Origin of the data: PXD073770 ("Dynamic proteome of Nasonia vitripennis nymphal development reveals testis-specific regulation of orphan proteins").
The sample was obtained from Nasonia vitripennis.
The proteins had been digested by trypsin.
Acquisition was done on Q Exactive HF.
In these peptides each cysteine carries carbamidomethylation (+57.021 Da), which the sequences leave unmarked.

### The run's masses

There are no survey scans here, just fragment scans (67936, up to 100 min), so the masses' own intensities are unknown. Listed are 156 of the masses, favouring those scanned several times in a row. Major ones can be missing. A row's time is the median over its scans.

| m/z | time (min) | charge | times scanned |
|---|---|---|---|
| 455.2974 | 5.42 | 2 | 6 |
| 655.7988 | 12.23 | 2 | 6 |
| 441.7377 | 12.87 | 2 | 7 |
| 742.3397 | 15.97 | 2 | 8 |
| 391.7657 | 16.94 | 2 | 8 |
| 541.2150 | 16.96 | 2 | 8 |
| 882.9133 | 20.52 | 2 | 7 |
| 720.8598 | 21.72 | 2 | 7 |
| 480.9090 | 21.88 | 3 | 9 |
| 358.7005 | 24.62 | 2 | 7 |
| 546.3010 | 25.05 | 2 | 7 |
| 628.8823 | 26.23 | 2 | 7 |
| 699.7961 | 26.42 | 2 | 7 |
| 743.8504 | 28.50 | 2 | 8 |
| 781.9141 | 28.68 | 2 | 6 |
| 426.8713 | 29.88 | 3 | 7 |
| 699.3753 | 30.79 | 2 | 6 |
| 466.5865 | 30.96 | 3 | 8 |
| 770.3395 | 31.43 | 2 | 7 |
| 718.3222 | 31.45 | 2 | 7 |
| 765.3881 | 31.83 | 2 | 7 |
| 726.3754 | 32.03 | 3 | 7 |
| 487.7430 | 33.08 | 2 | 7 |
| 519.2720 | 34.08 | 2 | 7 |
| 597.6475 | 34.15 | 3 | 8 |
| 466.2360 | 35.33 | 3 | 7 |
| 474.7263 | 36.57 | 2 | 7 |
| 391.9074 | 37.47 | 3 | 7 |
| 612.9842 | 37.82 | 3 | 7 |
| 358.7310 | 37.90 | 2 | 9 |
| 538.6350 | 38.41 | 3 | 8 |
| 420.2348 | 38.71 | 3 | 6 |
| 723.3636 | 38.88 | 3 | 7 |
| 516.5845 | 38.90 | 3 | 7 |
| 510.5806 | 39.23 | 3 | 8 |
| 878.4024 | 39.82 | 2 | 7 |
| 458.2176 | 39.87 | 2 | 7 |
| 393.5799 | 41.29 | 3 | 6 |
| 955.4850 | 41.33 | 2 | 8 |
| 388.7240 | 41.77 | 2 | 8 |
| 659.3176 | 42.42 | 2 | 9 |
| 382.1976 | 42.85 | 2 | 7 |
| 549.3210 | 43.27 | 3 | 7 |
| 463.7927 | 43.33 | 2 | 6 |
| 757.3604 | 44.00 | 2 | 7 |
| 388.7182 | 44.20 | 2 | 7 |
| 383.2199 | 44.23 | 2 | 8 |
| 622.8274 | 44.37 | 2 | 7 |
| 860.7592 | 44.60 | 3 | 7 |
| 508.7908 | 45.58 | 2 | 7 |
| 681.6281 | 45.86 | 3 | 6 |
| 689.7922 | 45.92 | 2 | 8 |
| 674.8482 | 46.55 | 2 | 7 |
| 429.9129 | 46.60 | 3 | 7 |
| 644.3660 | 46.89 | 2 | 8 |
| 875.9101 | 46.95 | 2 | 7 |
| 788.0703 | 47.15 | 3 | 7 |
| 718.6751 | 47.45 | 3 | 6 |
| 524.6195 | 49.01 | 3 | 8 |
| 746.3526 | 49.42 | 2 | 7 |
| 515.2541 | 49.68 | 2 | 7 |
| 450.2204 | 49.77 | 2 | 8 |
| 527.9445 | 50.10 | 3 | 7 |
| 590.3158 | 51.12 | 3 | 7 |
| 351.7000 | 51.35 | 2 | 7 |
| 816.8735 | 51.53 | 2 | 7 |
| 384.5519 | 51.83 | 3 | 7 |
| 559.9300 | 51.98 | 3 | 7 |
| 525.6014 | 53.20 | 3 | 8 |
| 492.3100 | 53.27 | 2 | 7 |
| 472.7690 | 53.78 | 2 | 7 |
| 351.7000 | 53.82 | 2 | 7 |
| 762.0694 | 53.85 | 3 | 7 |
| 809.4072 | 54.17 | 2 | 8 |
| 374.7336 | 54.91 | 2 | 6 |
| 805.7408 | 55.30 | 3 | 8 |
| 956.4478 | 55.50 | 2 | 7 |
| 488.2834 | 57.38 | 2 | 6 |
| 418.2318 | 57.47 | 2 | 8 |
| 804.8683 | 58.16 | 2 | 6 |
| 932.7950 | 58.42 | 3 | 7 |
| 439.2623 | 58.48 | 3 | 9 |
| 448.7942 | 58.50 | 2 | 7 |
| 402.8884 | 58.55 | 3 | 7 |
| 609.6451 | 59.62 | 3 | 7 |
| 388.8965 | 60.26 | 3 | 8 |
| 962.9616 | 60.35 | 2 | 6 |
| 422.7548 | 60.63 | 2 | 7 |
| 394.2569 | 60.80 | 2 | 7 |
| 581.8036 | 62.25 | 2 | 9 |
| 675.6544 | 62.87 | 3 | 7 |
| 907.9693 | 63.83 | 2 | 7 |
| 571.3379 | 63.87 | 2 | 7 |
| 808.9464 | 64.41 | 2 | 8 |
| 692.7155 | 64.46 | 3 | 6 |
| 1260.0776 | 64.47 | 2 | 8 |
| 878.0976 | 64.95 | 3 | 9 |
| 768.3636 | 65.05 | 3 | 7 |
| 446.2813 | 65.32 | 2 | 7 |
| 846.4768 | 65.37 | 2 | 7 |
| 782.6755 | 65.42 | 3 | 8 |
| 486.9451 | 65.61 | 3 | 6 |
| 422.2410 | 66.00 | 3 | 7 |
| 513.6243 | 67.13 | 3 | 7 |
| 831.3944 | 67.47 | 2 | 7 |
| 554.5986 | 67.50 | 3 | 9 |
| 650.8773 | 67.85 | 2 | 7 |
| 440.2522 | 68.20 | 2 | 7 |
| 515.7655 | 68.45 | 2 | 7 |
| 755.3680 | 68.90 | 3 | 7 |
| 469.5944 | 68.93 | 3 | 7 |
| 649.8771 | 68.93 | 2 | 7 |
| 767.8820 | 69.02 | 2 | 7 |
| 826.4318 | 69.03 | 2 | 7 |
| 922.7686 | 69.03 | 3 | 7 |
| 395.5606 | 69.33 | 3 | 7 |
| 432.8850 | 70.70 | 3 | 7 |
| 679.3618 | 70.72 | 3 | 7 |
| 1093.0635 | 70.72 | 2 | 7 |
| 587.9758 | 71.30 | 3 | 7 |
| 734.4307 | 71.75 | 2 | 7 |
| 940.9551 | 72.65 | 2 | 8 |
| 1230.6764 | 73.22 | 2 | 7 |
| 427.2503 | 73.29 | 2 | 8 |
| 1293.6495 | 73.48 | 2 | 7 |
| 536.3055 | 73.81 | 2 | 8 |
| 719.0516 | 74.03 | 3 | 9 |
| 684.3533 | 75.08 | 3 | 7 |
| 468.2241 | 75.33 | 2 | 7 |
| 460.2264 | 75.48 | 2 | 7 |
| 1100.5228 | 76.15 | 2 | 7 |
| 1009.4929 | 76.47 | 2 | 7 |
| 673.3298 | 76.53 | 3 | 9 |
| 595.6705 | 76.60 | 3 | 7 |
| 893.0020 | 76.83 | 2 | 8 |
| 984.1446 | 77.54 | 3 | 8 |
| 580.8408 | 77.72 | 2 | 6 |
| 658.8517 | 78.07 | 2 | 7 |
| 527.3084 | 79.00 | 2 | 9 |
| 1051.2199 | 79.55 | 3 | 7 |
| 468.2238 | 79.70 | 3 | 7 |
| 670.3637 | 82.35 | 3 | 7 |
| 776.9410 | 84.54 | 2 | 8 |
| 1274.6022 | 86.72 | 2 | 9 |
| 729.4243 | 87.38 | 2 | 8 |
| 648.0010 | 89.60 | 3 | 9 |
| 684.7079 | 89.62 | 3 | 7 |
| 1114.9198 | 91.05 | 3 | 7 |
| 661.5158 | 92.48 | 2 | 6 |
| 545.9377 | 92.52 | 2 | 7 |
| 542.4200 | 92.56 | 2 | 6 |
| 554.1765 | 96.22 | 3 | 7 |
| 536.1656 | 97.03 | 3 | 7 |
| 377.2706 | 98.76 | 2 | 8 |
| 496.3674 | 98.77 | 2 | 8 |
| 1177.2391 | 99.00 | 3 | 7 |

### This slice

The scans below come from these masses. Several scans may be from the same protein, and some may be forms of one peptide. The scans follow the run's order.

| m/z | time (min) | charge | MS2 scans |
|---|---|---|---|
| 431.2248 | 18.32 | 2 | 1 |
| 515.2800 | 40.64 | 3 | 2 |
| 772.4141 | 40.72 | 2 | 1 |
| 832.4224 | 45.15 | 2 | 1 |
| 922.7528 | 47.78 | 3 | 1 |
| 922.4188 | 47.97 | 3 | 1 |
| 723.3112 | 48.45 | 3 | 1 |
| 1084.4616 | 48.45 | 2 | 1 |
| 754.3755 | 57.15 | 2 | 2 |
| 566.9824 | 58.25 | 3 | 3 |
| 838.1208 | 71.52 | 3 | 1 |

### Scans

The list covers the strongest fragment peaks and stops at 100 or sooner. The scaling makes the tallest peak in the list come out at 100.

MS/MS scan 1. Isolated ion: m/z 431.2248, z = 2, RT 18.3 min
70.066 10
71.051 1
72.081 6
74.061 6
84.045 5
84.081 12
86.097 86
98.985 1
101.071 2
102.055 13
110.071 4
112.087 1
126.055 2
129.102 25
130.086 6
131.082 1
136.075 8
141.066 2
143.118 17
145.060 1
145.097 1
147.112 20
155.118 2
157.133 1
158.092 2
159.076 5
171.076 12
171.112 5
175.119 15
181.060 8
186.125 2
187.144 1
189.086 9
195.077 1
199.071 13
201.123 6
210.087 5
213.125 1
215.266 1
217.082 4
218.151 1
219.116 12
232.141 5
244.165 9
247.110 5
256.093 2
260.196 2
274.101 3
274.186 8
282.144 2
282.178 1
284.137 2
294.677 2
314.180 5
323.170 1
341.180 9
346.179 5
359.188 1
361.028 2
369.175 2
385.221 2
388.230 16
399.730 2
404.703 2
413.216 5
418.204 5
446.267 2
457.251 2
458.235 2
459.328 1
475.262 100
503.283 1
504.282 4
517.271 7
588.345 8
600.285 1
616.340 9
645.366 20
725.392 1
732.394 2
Proposed peptide: ESGLSNVR
Certainty: 0.99
Marked peaks: 475.262 y4; 86.097 imm. L/I; 645.366 y6; 143.118 GL-CO internal; 388.230 y3; 175.119 y1; 199.071 b2-H2O; 102.055 a1; 189.086 a2; 274.186 y2; 588.345 y5; 201.123 LS internal; 72.081 imm. V; 84.045 imm. E-H2O; 171.112 GL internal; 314.180 y6-H2O(2+); 217.082 b2; 274.101 b3; 256.093 b3-H2O; 732.394 y7; 369.175 b4-H2O; 458.235 y4-NH3; 294.677 y5(2+); 158.092 y1-NH3; 457.251 y4-H2O; 112.087 imm. R-NH3; 145.060 SG internal
Probably co-isolated: M[Oxidation]VVVGEGR, charge 2, m/z 431.73; its peaks: 232.141 y2; 247.110 b2; 346.179 b3; 418.204 y4; 517.271 y5; 616.340 y6

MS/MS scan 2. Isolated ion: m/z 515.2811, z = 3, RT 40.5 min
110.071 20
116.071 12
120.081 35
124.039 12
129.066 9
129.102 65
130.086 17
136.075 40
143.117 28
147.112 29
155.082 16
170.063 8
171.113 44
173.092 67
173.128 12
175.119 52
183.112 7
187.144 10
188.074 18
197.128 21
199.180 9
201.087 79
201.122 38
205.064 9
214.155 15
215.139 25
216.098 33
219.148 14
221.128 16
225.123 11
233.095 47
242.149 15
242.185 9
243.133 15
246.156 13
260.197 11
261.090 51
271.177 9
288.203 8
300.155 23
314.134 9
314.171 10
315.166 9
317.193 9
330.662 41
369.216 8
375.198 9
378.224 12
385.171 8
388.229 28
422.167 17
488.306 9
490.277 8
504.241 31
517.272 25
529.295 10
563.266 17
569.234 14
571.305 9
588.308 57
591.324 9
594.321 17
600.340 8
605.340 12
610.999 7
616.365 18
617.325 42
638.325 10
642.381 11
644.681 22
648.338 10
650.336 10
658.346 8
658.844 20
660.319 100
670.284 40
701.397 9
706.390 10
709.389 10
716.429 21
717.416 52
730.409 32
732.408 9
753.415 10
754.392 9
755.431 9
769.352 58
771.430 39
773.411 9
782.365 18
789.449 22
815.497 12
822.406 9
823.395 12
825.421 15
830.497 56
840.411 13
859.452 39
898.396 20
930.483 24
Proposed peptide: LKGETIEIPTDAEK
Certainty: 0.90
Marked peaks: 660.319 y6; 129.102 y1-H2O; 330.662 y6(2+); 771.430 b7; 147.112 y1; 130.086 y1-NH3; 563.266 y5; 642.381 b6; 529.295 b5; 753.415 b7-H2O; 754.392 b7-NH3; 242.185 b2

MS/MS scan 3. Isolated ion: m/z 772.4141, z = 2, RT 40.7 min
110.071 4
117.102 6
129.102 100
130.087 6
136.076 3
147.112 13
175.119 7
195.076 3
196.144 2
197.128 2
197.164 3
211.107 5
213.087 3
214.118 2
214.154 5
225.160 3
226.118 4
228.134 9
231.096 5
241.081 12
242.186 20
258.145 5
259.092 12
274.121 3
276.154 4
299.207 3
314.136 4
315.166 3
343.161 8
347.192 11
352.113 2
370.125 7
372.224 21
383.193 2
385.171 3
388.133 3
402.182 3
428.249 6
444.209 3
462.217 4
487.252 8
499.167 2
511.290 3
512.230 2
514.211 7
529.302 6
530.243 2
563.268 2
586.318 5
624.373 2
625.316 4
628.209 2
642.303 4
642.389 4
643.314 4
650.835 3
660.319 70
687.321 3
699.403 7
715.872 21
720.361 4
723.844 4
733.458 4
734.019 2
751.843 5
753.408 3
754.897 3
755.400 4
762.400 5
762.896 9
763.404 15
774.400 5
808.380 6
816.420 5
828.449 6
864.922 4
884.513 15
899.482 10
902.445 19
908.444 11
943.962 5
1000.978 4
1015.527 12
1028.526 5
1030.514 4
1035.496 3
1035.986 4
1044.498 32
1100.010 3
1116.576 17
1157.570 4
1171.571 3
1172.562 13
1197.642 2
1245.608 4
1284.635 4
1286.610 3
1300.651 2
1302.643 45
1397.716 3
The same neutral mass as scan 2, in a different charge state and at about the same time. The peaks in common include scan 2's b2, b5, b6, y1, y5 and y6.
Proposed peptide: LKGETIEIPTDAEK
Certainty: 0.99
Marked peaks: 129.102 y1-H2O; 660.319 y6; 1302.643 y12; 715.872 y13(2+); 242.186 b2; 902.445 y8; 1116.576 y10; 763.404 parent-H2O(2+); 884.513 b8; 147.112 y1; 1015.527 y9; 347.192 y3; 514.211 PTDAE internal; 428.249 b4; 130.087 y1-NH3; 529.302 b5; 258.145 y2-H2O; 231.096 ET internal; 643.314 y12-NH3(2+); 1245.608 y11; 276.154 y2; 1284.635 y12-H2O; 314.136 PTD internal; 462.217 y4; 642.303 y6-H2O; 642.389 b6; 755.400 y7-H2O; 511.290 b5-H2O; 753.408 b7-H2O; 315.166 KGE internal; 225.160 b2-NH3; 385.171 PTDA internal; 213.087 ET-H2O internal; 444.209 y4-H2O; 1397.716 b13; 299.207 b3; 563.268 y5; 624.373 b6-H2O; 1197.642 b11

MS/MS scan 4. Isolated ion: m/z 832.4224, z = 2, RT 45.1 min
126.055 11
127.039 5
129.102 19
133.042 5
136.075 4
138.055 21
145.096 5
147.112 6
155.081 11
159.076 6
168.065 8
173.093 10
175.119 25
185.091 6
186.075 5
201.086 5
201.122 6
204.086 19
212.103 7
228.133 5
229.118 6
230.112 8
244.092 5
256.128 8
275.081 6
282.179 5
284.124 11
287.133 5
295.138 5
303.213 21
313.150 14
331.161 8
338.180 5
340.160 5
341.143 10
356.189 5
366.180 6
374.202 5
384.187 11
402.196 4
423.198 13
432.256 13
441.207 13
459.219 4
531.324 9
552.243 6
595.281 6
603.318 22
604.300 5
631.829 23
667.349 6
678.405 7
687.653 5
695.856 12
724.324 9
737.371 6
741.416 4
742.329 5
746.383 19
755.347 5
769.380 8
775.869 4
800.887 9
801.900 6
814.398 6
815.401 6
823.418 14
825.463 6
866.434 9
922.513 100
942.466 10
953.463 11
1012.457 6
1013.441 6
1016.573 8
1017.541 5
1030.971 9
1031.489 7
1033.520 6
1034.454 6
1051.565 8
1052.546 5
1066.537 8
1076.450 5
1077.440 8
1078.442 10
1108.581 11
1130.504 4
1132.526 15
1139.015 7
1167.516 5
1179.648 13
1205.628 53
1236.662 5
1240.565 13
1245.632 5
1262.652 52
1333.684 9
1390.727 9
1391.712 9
Proposed peptide: ATTGAGPGEPFFVEKR
Certainty: 0.99
Marked peaks: 922.513 y7; 1205.628 y10; 1262.652 y11; 175.119 y1; 631.829 y11(2+); 603.318 y10(2+); 303.213 y2; 746.383 y14(2+); 313.150 b4-H2O; 823.418 parent-H2O(2+); 441.207 b6-H2O; 432.256 y3; 695.856 y13(2+); 284.124 PGE internal; 384.187 b5-H2O; 1108.581 y9; 155.081 b2-H2O; 341.143 GPGE internal; 173.093 b2; 531.324 y4; 724.324 b9-H2O; 1333.684 y12; 256.128 b3-H2O; 1051.565 y8; 331.161 b4; 230.112 TGA internal; 212.103 GPG internal; 667.349 y12(2+); 159.076 TG internal; 737.371 y14-H2O(2+); 201.122 VE-CO internal; 825.463 y6; 595.281 b8-H2O; 229.118 VE internal; 374.202 a5; 287.133 TGAG internal; 145.096 a2; 1245.632 y11-NH3; 742.329 b9; 402.196 b5; 459.219 b6

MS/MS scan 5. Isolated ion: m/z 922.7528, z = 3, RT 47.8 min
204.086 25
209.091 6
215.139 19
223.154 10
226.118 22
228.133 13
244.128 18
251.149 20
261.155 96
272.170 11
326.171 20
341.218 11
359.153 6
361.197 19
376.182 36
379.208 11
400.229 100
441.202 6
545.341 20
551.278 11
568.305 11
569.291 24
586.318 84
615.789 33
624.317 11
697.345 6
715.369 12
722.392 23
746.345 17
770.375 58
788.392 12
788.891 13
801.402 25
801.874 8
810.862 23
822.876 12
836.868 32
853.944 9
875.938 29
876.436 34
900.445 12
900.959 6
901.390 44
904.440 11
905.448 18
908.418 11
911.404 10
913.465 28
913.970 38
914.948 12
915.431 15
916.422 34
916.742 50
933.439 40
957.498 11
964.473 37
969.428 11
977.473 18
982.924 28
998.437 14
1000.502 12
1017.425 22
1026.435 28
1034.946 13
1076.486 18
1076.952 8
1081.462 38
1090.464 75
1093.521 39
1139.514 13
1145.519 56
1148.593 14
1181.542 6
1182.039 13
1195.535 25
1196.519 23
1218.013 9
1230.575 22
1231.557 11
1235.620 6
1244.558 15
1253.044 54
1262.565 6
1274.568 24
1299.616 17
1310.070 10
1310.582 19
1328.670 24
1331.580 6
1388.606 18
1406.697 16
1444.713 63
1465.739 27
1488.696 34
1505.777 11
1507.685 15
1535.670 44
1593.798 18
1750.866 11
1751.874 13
Proposed peptide: ELAAGRGDYPDEGGFHEYSQPLDNK with an M+1 precursor
Certainty: 0.99
Marked peaks: 261.155 y2; 586.318 y5; 1090.464 b20(2+); 770.375 b8; 1145.519 b11; 1253.044 b23(2+); 916.742 parent-NH3(3+); 1535.670 b15; 901.390 b17(2+); 933.439 b9; 1093.521 y9; 1081.462 b20-H2O(2+); 964.473 y8; 376.182 y3; 916.422 parent-H2O(3+); 615.789 y10(2+); 836.868 b16(2+); 1026.435 b19(2+); 982.924 b18(2+); 1195.535 b22(2+); 801.402 y7; 569.291 y5-NH3; 1274.568 b12; 810.862 y14(2+); 1017.425 b19-H2O(2+); 226.118 QP internal; 1230.575 y10; 326.171 PLD internal; 1310.582 b24(2+) isotope; 215.139 a2; 905.448 a9; 1388.606 b14; 244.128 y2-NH3; 1076.486 y9-NH3; 746.345 y13(2+); 1507.685 a15; 915.431 b9-H2O; 998.437 y17(2+); 568.305 y5-H2O; 1310.070 b24(2+); 1331.580 b13; 359.153 y3-NH3; 697.345 y6-NH3

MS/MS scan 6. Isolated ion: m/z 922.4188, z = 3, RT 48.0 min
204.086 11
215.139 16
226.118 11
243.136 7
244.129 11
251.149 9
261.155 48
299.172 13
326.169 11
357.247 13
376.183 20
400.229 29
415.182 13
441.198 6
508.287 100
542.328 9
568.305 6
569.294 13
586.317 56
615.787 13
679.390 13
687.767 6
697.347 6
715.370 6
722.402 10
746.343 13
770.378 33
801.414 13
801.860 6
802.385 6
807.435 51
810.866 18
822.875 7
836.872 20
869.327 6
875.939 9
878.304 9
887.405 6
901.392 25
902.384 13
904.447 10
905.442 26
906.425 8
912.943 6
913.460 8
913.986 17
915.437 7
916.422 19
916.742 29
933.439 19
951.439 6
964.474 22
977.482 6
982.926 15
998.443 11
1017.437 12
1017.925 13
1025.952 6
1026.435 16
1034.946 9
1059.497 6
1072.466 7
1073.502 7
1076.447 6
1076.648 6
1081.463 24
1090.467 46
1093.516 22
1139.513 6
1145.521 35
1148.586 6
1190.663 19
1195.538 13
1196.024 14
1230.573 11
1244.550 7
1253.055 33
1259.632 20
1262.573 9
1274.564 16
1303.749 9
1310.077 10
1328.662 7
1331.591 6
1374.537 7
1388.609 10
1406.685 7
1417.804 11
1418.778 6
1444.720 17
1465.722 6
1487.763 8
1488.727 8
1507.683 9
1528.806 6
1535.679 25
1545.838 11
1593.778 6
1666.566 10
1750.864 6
Proposed peptide: ELAAGRGDYPDEGGFHEYSQPLDNK
Certainty: 0.99
Marked peaks: 586.317 y5; 261.155 y2; 1090.467 b20(2+); 1145.521 b11; 770.378 b8; 1253.055 b23(2+); 916.742 parent-NH3(3+); 905.442 a9; 1535.679 b15; 901.392 b17(2+); 1081.463 b20-H2O(2+); 964.474 y8; 1093.516 y9; 836.872 b16(2+); 376.183 y3; 933.439 b9; 916.422 parent-H2O(3+); 810.866 y14(2+); 1274.564 b12; 215.139 a2; 1026.435 b19(2+); 982.926 b18(2+); 1195.538 b22(2+); 615.787 y10(2+); 801.414 y7; 1017.925 b19-NH3(2+); 569.294 y5-NH3; 746.343 y13(2+); 1017.437 b19-H2O(2+); 326.169 PLD internal; 998.443 y17(2+); 1230.573 y10; 244.129 y2-NH3; 226.118 QP internal; 1388.609 b14; 1310.077 b24(2+); 1507.683 a15; 1244.550 b23-NH3(2+); 915.437 b9-H2O; 243.136 b2; 801.860 y14-H2O(2+); 1331.591 b13; 697.347 y6-NH3; 568.305 y5-H2O
Probably co-isolated: NAIQNLNGQLVHGQPIK, charge 2, m/z 922.51; its peaks: 299.172 b3; 357.247 y3; 542.328 y5; 679.390 y6; 1190.663 y11; 1303.749 y12; 1487.763 b14

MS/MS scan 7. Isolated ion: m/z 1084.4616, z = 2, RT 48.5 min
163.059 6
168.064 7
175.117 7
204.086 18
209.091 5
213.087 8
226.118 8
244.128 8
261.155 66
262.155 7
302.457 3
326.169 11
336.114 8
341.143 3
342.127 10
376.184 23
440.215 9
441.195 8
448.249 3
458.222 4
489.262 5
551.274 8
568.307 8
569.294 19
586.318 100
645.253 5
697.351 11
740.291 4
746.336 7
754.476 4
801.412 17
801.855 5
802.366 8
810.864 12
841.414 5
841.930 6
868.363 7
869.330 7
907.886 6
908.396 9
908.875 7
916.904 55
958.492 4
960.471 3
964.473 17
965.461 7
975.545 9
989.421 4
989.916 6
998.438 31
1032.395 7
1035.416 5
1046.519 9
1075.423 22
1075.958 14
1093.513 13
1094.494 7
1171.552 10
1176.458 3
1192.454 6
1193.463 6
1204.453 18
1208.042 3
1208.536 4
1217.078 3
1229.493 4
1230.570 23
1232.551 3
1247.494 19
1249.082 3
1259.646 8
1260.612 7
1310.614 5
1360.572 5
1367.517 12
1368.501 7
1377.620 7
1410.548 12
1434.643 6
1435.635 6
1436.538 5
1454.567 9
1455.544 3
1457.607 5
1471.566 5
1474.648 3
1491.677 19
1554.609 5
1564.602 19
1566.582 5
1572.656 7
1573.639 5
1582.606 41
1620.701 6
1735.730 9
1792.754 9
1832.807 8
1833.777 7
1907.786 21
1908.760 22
Compared with scan 6, the neutral mass is about 597.33 Da lighter. Recurring here: scan 6's y5, y7, y8, y9, y10, y13(2+), y14(2+) and y17(2+). Moved by the same mass: scan 6's b9 to 336.114 (b3 here).
Proposed peptide: GDYPDEGGFHEYSQPLDNK
Certainty: 0.99
Marked peaks: 586.318 y5; 261.155 y2; 916.904 y16(2+); 1582.606 b14; 998.438 y17(2+); 376.184 y3; 1230.570 y10; 1075.423 b10; 1907.786 b17; 569.294 y5-NH3; 1491.677 y13; 1564.602 b14-H2O; 1204.453 b11; 964.473 y8; 801.412 y7; 1075.958 parent-NH3(2+); 1093.513 y9; 1367.517 b12; 810.864 y14(2+); 326.169 PLD internal; 697.351 y6-NH3; 342.127 PDE internal; 1792.754 b16; 1454.567 b13; 440.215 PLDN internal; 908.396 y16-NH3(2+); 1735.730 y15; 244.128 y2-NH3; 568.307 y5-H2O; 226.118 QP internal; 1832.807 y16; 213.087 PD internal; 336.114 b3; 802.366 y14-NH3(2+); 746.336 y13(2+); 1377.620 y11; 989.916 y17-NH3(2+); 1620.701 y14; 1435.635 y12 isotope; 1434.643 y12; 907.886 y16-H2O(2+); 1554.609 a14; 489.262 y4; 801.855 y14-H2O(2+); 1436.538 b13-H2O; 989.421 y17-H2O(2+); 1474.648 y13-NH3; 1176.458 a11

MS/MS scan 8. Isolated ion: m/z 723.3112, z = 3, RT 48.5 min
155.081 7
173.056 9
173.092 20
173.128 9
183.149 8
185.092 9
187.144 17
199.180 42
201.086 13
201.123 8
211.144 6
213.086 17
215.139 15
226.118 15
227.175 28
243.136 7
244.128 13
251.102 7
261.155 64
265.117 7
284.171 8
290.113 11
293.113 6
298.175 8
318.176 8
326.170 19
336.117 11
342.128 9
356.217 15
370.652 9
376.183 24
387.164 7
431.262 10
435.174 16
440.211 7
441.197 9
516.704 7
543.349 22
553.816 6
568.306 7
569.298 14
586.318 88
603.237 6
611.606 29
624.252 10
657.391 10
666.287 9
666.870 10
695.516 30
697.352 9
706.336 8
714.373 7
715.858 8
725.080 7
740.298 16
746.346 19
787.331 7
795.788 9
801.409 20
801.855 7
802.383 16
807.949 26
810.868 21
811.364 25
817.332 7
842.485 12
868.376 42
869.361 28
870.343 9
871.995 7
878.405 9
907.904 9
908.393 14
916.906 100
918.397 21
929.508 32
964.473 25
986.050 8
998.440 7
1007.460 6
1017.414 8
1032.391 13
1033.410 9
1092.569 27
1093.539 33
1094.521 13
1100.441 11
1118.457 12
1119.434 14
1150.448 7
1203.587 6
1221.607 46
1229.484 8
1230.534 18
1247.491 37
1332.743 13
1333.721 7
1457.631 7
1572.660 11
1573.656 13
The same neutral mass as scan 7, in a different charge state and at about the same time. The peaks in common include that scan's y3, y5, y7, y8, y13(2+), y14(2+), y16(2+) and y17(2+).
Proposed peptide: GDYPDEGGFHEYSQPLDNK
Certainty: 0.99
Marked peaks: 916.906 y16(2+); 586.318 y5; 261.155 y2; 868.376 y15(2+); 611.606 y16(3+); 964.473 y8; 811.364 y14(2+) isotope; 376.183 y3; 810.868 y14(2+); 801.409 y7; 746.346 y13(2+); 326.170 PLD internal; 908.393 y16-NH3(2+); 569.298 y5-NH3; 244.128 y2-NH3; 336.117 b3; 907.904 y16-H2O(2+); 173.056 b2; 697.352 y6-NH3; 342.128 PDE internal; 440.211 PLDN internal; 568.306 y5-H2O; 801.855 y14-H2O(2+); 998.440 y17(2+); 714.373 y6; 603.237 PDEGGF internal

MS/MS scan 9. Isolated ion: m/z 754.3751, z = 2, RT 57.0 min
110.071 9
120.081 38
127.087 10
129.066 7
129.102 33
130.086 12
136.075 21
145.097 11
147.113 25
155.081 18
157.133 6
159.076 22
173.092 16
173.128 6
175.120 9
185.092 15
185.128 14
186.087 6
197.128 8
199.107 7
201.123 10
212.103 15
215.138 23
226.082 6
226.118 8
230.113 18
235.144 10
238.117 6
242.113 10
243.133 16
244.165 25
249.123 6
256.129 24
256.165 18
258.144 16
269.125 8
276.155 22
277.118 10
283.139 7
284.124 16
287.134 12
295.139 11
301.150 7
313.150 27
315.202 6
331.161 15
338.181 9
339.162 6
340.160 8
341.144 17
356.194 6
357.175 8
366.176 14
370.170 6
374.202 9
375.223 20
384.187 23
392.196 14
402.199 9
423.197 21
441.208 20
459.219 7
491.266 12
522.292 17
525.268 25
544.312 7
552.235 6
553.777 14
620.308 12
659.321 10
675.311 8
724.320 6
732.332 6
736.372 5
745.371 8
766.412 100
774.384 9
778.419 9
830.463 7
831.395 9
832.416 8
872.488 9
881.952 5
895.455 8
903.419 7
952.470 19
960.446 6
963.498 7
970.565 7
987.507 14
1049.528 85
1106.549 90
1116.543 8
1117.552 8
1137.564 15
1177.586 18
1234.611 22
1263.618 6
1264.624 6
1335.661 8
Compared with scan 4, the neutral mass is about 156.09 Da lighter. Recurring here: scan 4's b2, b4, b5 and b6. Moved by the same mass: scan 4's y2 to 147.113 (y1 here), y3 to 276.155 (y2 here), y4 to 375.223 (y3 here), y7 to 766.412 (y6 here), y8 to 895.455 (y7 here).
Proposed peptide: ATTGAGPGEPFFVEK
Certainty: 0.99
Marked peaks: 766.412 y6; 1106.549 y10; 1049.528 y9; 120.081 imm. F; 129.102 y1-H2O; 313.150 b4-H2O; 147.113 y1; 525.268 y9(2+); 256.129 b3-H2O; 384.187 b5-H2O; 276.155 y2; 159.076 TG internal; 1234.611 y12; 375.223 y3; 441.208 b6-H2O; 952.470 y8; 230.113 TGA internal; 155.081 b2-H2O; 1177.586 y11; 341.144 GPGE internal; 522.292 y4; 258.144 y2-H2O; 284.124 PGE internal; 173.092 b2; 331.161 b4; 212.103 GPG internal; 392.196 PFF internal; 553.777 y10(2+); 130.086 y1-NH3; 620.308 PFFVE internal; 287.134 TGAG internal; 491.266 PFFV internal; 145.097 a2; 659.321 y13-H2O(2+); 374.202 a5; 402.199 b5; 226.118 AGP internal; 1335.661 y13; 895.455 y7; 675.311 PGEPFF internal; 745.371 parent-H2O(2+); 459.219 b6; 283.139 GAGP internal; 129.066 GA internal; 724.320 b9-H2O; 186.087 GAG internal
Probably co-isolated: ELFEDSQLTQAPK, charge 2, m/z 753.38; its peaks: 243.133 b2; 244.165 y2; 315.202 y3; 872.488 y8; 987.507 y9; 1263.618 y11

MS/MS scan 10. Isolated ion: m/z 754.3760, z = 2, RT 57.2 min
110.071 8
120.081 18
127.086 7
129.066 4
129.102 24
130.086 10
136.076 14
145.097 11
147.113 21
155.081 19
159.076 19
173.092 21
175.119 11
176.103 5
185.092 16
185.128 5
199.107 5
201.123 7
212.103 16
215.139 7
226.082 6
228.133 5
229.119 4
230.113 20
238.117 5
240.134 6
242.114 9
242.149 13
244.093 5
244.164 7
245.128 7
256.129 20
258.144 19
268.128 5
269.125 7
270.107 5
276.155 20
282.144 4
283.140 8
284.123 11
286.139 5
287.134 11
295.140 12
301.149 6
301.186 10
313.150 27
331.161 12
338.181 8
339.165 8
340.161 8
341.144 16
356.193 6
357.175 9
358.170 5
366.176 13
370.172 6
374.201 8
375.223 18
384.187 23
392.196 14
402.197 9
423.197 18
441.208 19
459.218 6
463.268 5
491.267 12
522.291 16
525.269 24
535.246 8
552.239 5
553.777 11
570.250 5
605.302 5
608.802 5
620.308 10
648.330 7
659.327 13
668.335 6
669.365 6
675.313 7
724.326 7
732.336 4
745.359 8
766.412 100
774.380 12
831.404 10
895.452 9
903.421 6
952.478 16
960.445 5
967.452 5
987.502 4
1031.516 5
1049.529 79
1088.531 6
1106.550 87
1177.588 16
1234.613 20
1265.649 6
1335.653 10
The same precursor as scan 9 and at about the same time. The peaks in common include that scan's y8, y9, y9(2+), y10, y10(2+), y11, y12 and y13.
Proposed peptide: ATTGAGPGEPFFVEK
Certainty: 0.99
Marked peaks: 766.412 y6; 1106.550 y10; 1049.529 y9; 313.150 b4-H2O; 525.269 y9(2+); 129.102 y1-H2O; 384.187 b5-H2O; 147.113 y1; 173.092 b2; 1234.613 y12; 276.155 y2; 230.113 TGA internal; 256.129 b3-H2O; 159.076 TG internal; 155.081 b2-H2O; 258.144 y2-H2O; 441.208 b6-H2O; 375.223 y3; 120.081 imm. F; 952.478 y8; 341.144 GPGE internal; 1177.588 y11; 522.291 y4; 212.103 GPG internal; 392.196 PFF internal; 659.327 y13-H2O(2+); 331.161 b4; 491.267 PFFV internal; 553.777 y10(2+); 284.123 PGE internal; 145.097 a2; 287.134 TGAG internal; 620.308 PFFVE internal; 130.086 y1-NH3; 1335.653 y13; 895.452 y7; 402.197 b5; 283.140 GAGP internal; 374.201 a5; 675.313 PGEPFF internal; 724.326 b9-H2O; 245.128 PF internal; 201.123 VE-CO internal; 668.335 y13(2+); 459.218 b6; 669.365 y5; 1088.531 y10-H2O; 1031.516 y9-H2O; 608.802 y12-H2O(2+); 229.119 VE internal; 129.066 GA internal

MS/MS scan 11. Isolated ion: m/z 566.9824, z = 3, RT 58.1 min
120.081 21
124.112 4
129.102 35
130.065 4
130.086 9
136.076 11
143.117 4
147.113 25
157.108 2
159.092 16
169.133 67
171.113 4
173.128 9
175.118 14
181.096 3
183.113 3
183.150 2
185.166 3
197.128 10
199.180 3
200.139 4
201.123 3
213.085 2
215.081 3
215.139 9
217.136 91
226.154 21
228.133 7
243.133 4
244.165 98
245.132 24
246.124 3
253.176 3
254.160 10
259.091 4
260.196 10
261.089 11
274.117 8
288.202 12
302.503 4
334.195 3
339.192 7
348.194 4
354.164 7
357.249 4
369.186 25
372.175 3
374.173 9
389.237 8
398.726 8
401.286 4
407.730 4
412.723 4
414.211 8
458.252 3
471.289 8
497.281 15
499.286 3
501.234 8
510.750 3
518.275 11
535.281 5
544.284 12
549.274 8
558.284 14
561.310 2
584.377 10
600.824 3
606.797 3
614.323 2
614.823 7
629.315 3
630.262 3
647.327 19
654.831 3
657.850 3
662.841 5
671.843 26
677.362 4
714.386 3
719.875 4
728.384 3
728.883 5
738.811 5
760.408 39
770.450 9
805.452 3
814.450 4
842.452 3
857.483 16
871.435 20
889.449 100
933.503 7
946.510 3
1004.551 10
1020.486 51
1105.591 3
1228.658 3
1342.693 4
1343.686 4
Proposed peptide: RPDKPTFSWINIPK
Certainty: 0.99
Marked peaks: 244.165 y2; 129.102 y1-H2O; 671.843 b11(2+); 147.113 y1; 369.186 b3; 226.154 y2-H2O; 120.081 imm. F; 857.483 y7; 159.092 imm. W; 497.281 b4; 558.284 b9(2+); 584.377 y5; 1004.551 y8; 254.160 b2; 770.450 y6; 130.086 y1-NH3; 549.274 b9-H2O(2+); 414.211 WIN internal; 471.289 y4; 614.823 b10(2+); 339.192 b6-H2O(2+); 662.841 b11-H2O(2+); 728.883 b12(2+) isotope; 357.249 y3; 677.362 b6-H2O; 348.194 b6(2+); 1343.686 b11 isotope; 719.875 b12-NH3(2+); 1342.693 b11; 412.723 b7-H2O(2+); 814.450 a7; 842.452 b7; 728.384 b12(2+); 1105.591 y9; 714.386 y12-H2O(2+); 1228.658 b10; 561.310 parent-NH3(3+)

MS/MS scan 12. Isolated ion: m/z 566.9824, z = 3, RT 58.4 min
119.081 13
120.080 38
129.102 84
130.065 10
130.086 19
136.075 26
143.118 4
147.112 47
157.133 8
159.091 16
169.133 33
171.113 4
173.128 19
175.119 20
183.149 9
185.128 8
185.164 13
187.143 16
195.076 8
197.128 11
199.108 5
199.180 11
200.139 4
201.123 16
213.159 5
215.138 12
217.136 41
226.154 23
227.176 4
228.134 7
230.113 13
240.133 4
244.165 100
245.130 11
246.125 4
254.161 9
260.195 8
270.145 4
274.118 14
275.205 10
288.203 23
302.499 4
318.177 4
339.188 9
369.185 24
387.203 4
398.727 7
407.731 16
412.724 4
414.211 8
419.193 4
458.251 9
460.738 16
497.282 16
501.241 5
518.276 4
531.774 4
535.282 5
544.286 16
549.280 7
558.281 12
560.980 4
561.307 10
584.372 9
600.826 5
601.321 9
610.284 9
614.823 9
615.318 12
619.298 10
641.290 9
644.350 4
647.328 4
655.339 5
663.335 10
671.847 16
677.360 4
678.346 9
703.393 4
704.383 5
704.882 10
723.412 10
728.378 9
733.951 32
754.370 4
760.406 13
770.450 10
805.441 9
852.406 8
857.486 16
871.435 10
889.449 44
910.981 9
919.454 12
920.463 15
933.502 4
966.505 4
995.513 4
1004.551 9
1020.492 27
Same precursor as scan 11 and at about the same time. The peaks in common include scan 11's b11(2+), b12(2+), y1, y2, y5, y6, y7 and y8.
Proposed peptide: RPDKPTFSWINIPK
Certainty: 0.99
Marked peaks: 244.165 y2; 129.102 y1-H2O; 147.112 y1; 120.080 imm. F; 369.185 b3; 226.154 y2-H2O; 130.086 y1-NH3; 671.847 b11(2+); 857.486 y7; 159.091 imm. W; 497.282 b4; 558.281 b9(2+); 770.450 y6; 663.335 b11-NH3(2+); 561.307 parent-NH3(3+); 728.378 b12(2+); 339.188 b6-H2O(2+); 584.372 y5; 1004.551 y8; 678.346 b6-NH3; 254.161 b2; 614.823 b10(2+); 414.211 WIN internal; 549.280 b9-H2O(2+); 501.241 SWIN internal; 560.980 parent-H2O(3+); 677.360 b6-H2O; 387.203 SWI internal; 412.724 b7-H2O(2+)

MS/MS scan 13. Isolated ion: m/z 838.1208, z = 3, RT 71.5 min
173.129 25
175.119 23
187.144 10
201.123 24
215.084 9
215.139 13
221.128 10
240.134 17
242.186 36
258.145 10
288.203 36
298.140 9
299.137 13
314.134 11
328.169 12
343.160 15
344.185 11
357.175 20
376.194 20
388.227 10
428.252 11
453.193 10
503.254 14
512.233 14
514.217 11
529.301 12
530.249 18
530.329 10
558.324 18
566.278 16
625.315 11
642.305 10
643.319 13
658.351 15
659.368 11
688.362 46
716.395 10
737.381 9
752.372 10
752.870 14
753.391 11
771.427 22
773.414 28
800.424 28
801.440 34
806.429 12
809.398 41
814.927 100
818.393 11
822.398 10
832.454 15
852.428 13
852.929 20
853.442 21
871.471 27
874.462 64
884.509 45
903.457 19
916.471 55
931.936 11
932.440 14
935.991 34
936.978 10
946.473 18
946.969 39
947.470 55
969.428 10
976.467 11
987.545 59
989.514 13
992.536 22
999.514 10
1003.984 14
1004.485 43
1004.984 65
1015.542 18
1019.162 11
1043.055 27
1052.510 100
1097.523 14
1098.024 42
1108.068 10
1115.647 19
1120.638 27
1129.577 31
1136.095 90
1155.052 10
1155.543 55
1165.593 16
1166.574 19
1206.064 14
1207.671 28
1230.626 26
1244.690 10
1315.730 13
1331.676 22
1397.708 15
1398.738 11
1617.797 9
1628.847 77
Against scan 2, this peptide measures about 968.52 Da heavier. Shared peaks include scan 2's b2, b5 and b7. Shifted by that mass, divided by the ion's charge: that scan's y1 to 1115.647 (y9 here), y6 to 1628.847 (y14 here), y6(2+) to 814.927 (y14(2+) here).
Proposed peptide: LKGETIEIPTDAEKLTNEIEIR
Certainty: 0.99
Marked peaks: 814.927 y14(2+); 1136.095 y20(2+); 1628.847 y14; 874.462 y7; 987.545 y8; 884.509 b8; 288.203 y2; 242.186 b2; 935.991 y16(2+); 773.414 y6; 800.424 y21(3+); 871.471 y15(2+); 1043.055 y18(2+); 175.119 y1; 771.427 b7; 992.536 y17(2+); 357.175 NEI internal; 1115.647 y9; 558.324 y9(2+); 1397.708 b13; 1315.730 y11; 529.301 b5; 514.217 PTDAE internal; 428.252 b4; 659.368 y5; 314.134 PTD internal; 1244.690 y10; 530.329 y4; 642.305 PTDAEK internal

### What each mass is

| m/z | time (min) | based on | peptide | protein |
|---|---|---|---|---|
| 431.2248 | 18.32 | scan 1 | ESGLSNVR | Neuroglian (A0A7M7TAD1) |
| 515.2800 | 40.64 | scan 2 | LKGETIEIPTDAEK | Neuroglian (A0A7M7TAD1) |
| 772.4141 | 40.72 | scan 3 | LKGETIEIPTDAEK | Neuroglian (A0A7M7TAD1) |
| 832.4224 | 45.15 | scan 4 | ATTGAGPGEPFFVEKR | Neuroglian (A0A7M7TAD1) |
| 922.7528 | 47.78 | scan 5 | ELAAGRGDYPDEGGFHEYSQPLDNK with an M+1 precursor | Neuroglian (A0A7M7TAD1) |
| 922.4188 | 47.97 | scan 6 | ELAAGRGDYPDEGGFHEYSQPLDNK | Neuroglian (A0A7M7TAD1) |
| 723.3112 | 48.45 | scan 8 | GDYPDEGGFHEYSQPLDNK | Neuroglian (A0A7M7TAD1) |
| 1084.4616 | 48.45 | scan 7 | GDYPDEGGFHEYSQPLDNK | Neuroglian (A0A7M7TAD1) |
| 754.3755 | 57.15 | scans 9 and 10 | ATTGAGPGEPFFVEK | Neuroglian (A0A7M7TAD1) |
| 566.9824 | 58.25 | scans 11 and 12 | RPDKPTFSWINIPK | Neuroglian (A0A7M7TAD1) |
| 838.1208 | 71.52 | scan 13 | LKGETIEIPTDAEKLTNEIEIR | Neuroglian (A0A7M7TAD1) |

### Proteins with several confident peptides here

- Scans 1, 2, 3, 4, 5, 6, 7, 8, 9, 10, 11, 12 and 13: 8 peptides of Neuroglian (A0A7M7TAD1). These scans cover residues 993-1008, 1014-1035, 1056-1077 and 1160-1184 of its 1254 residues.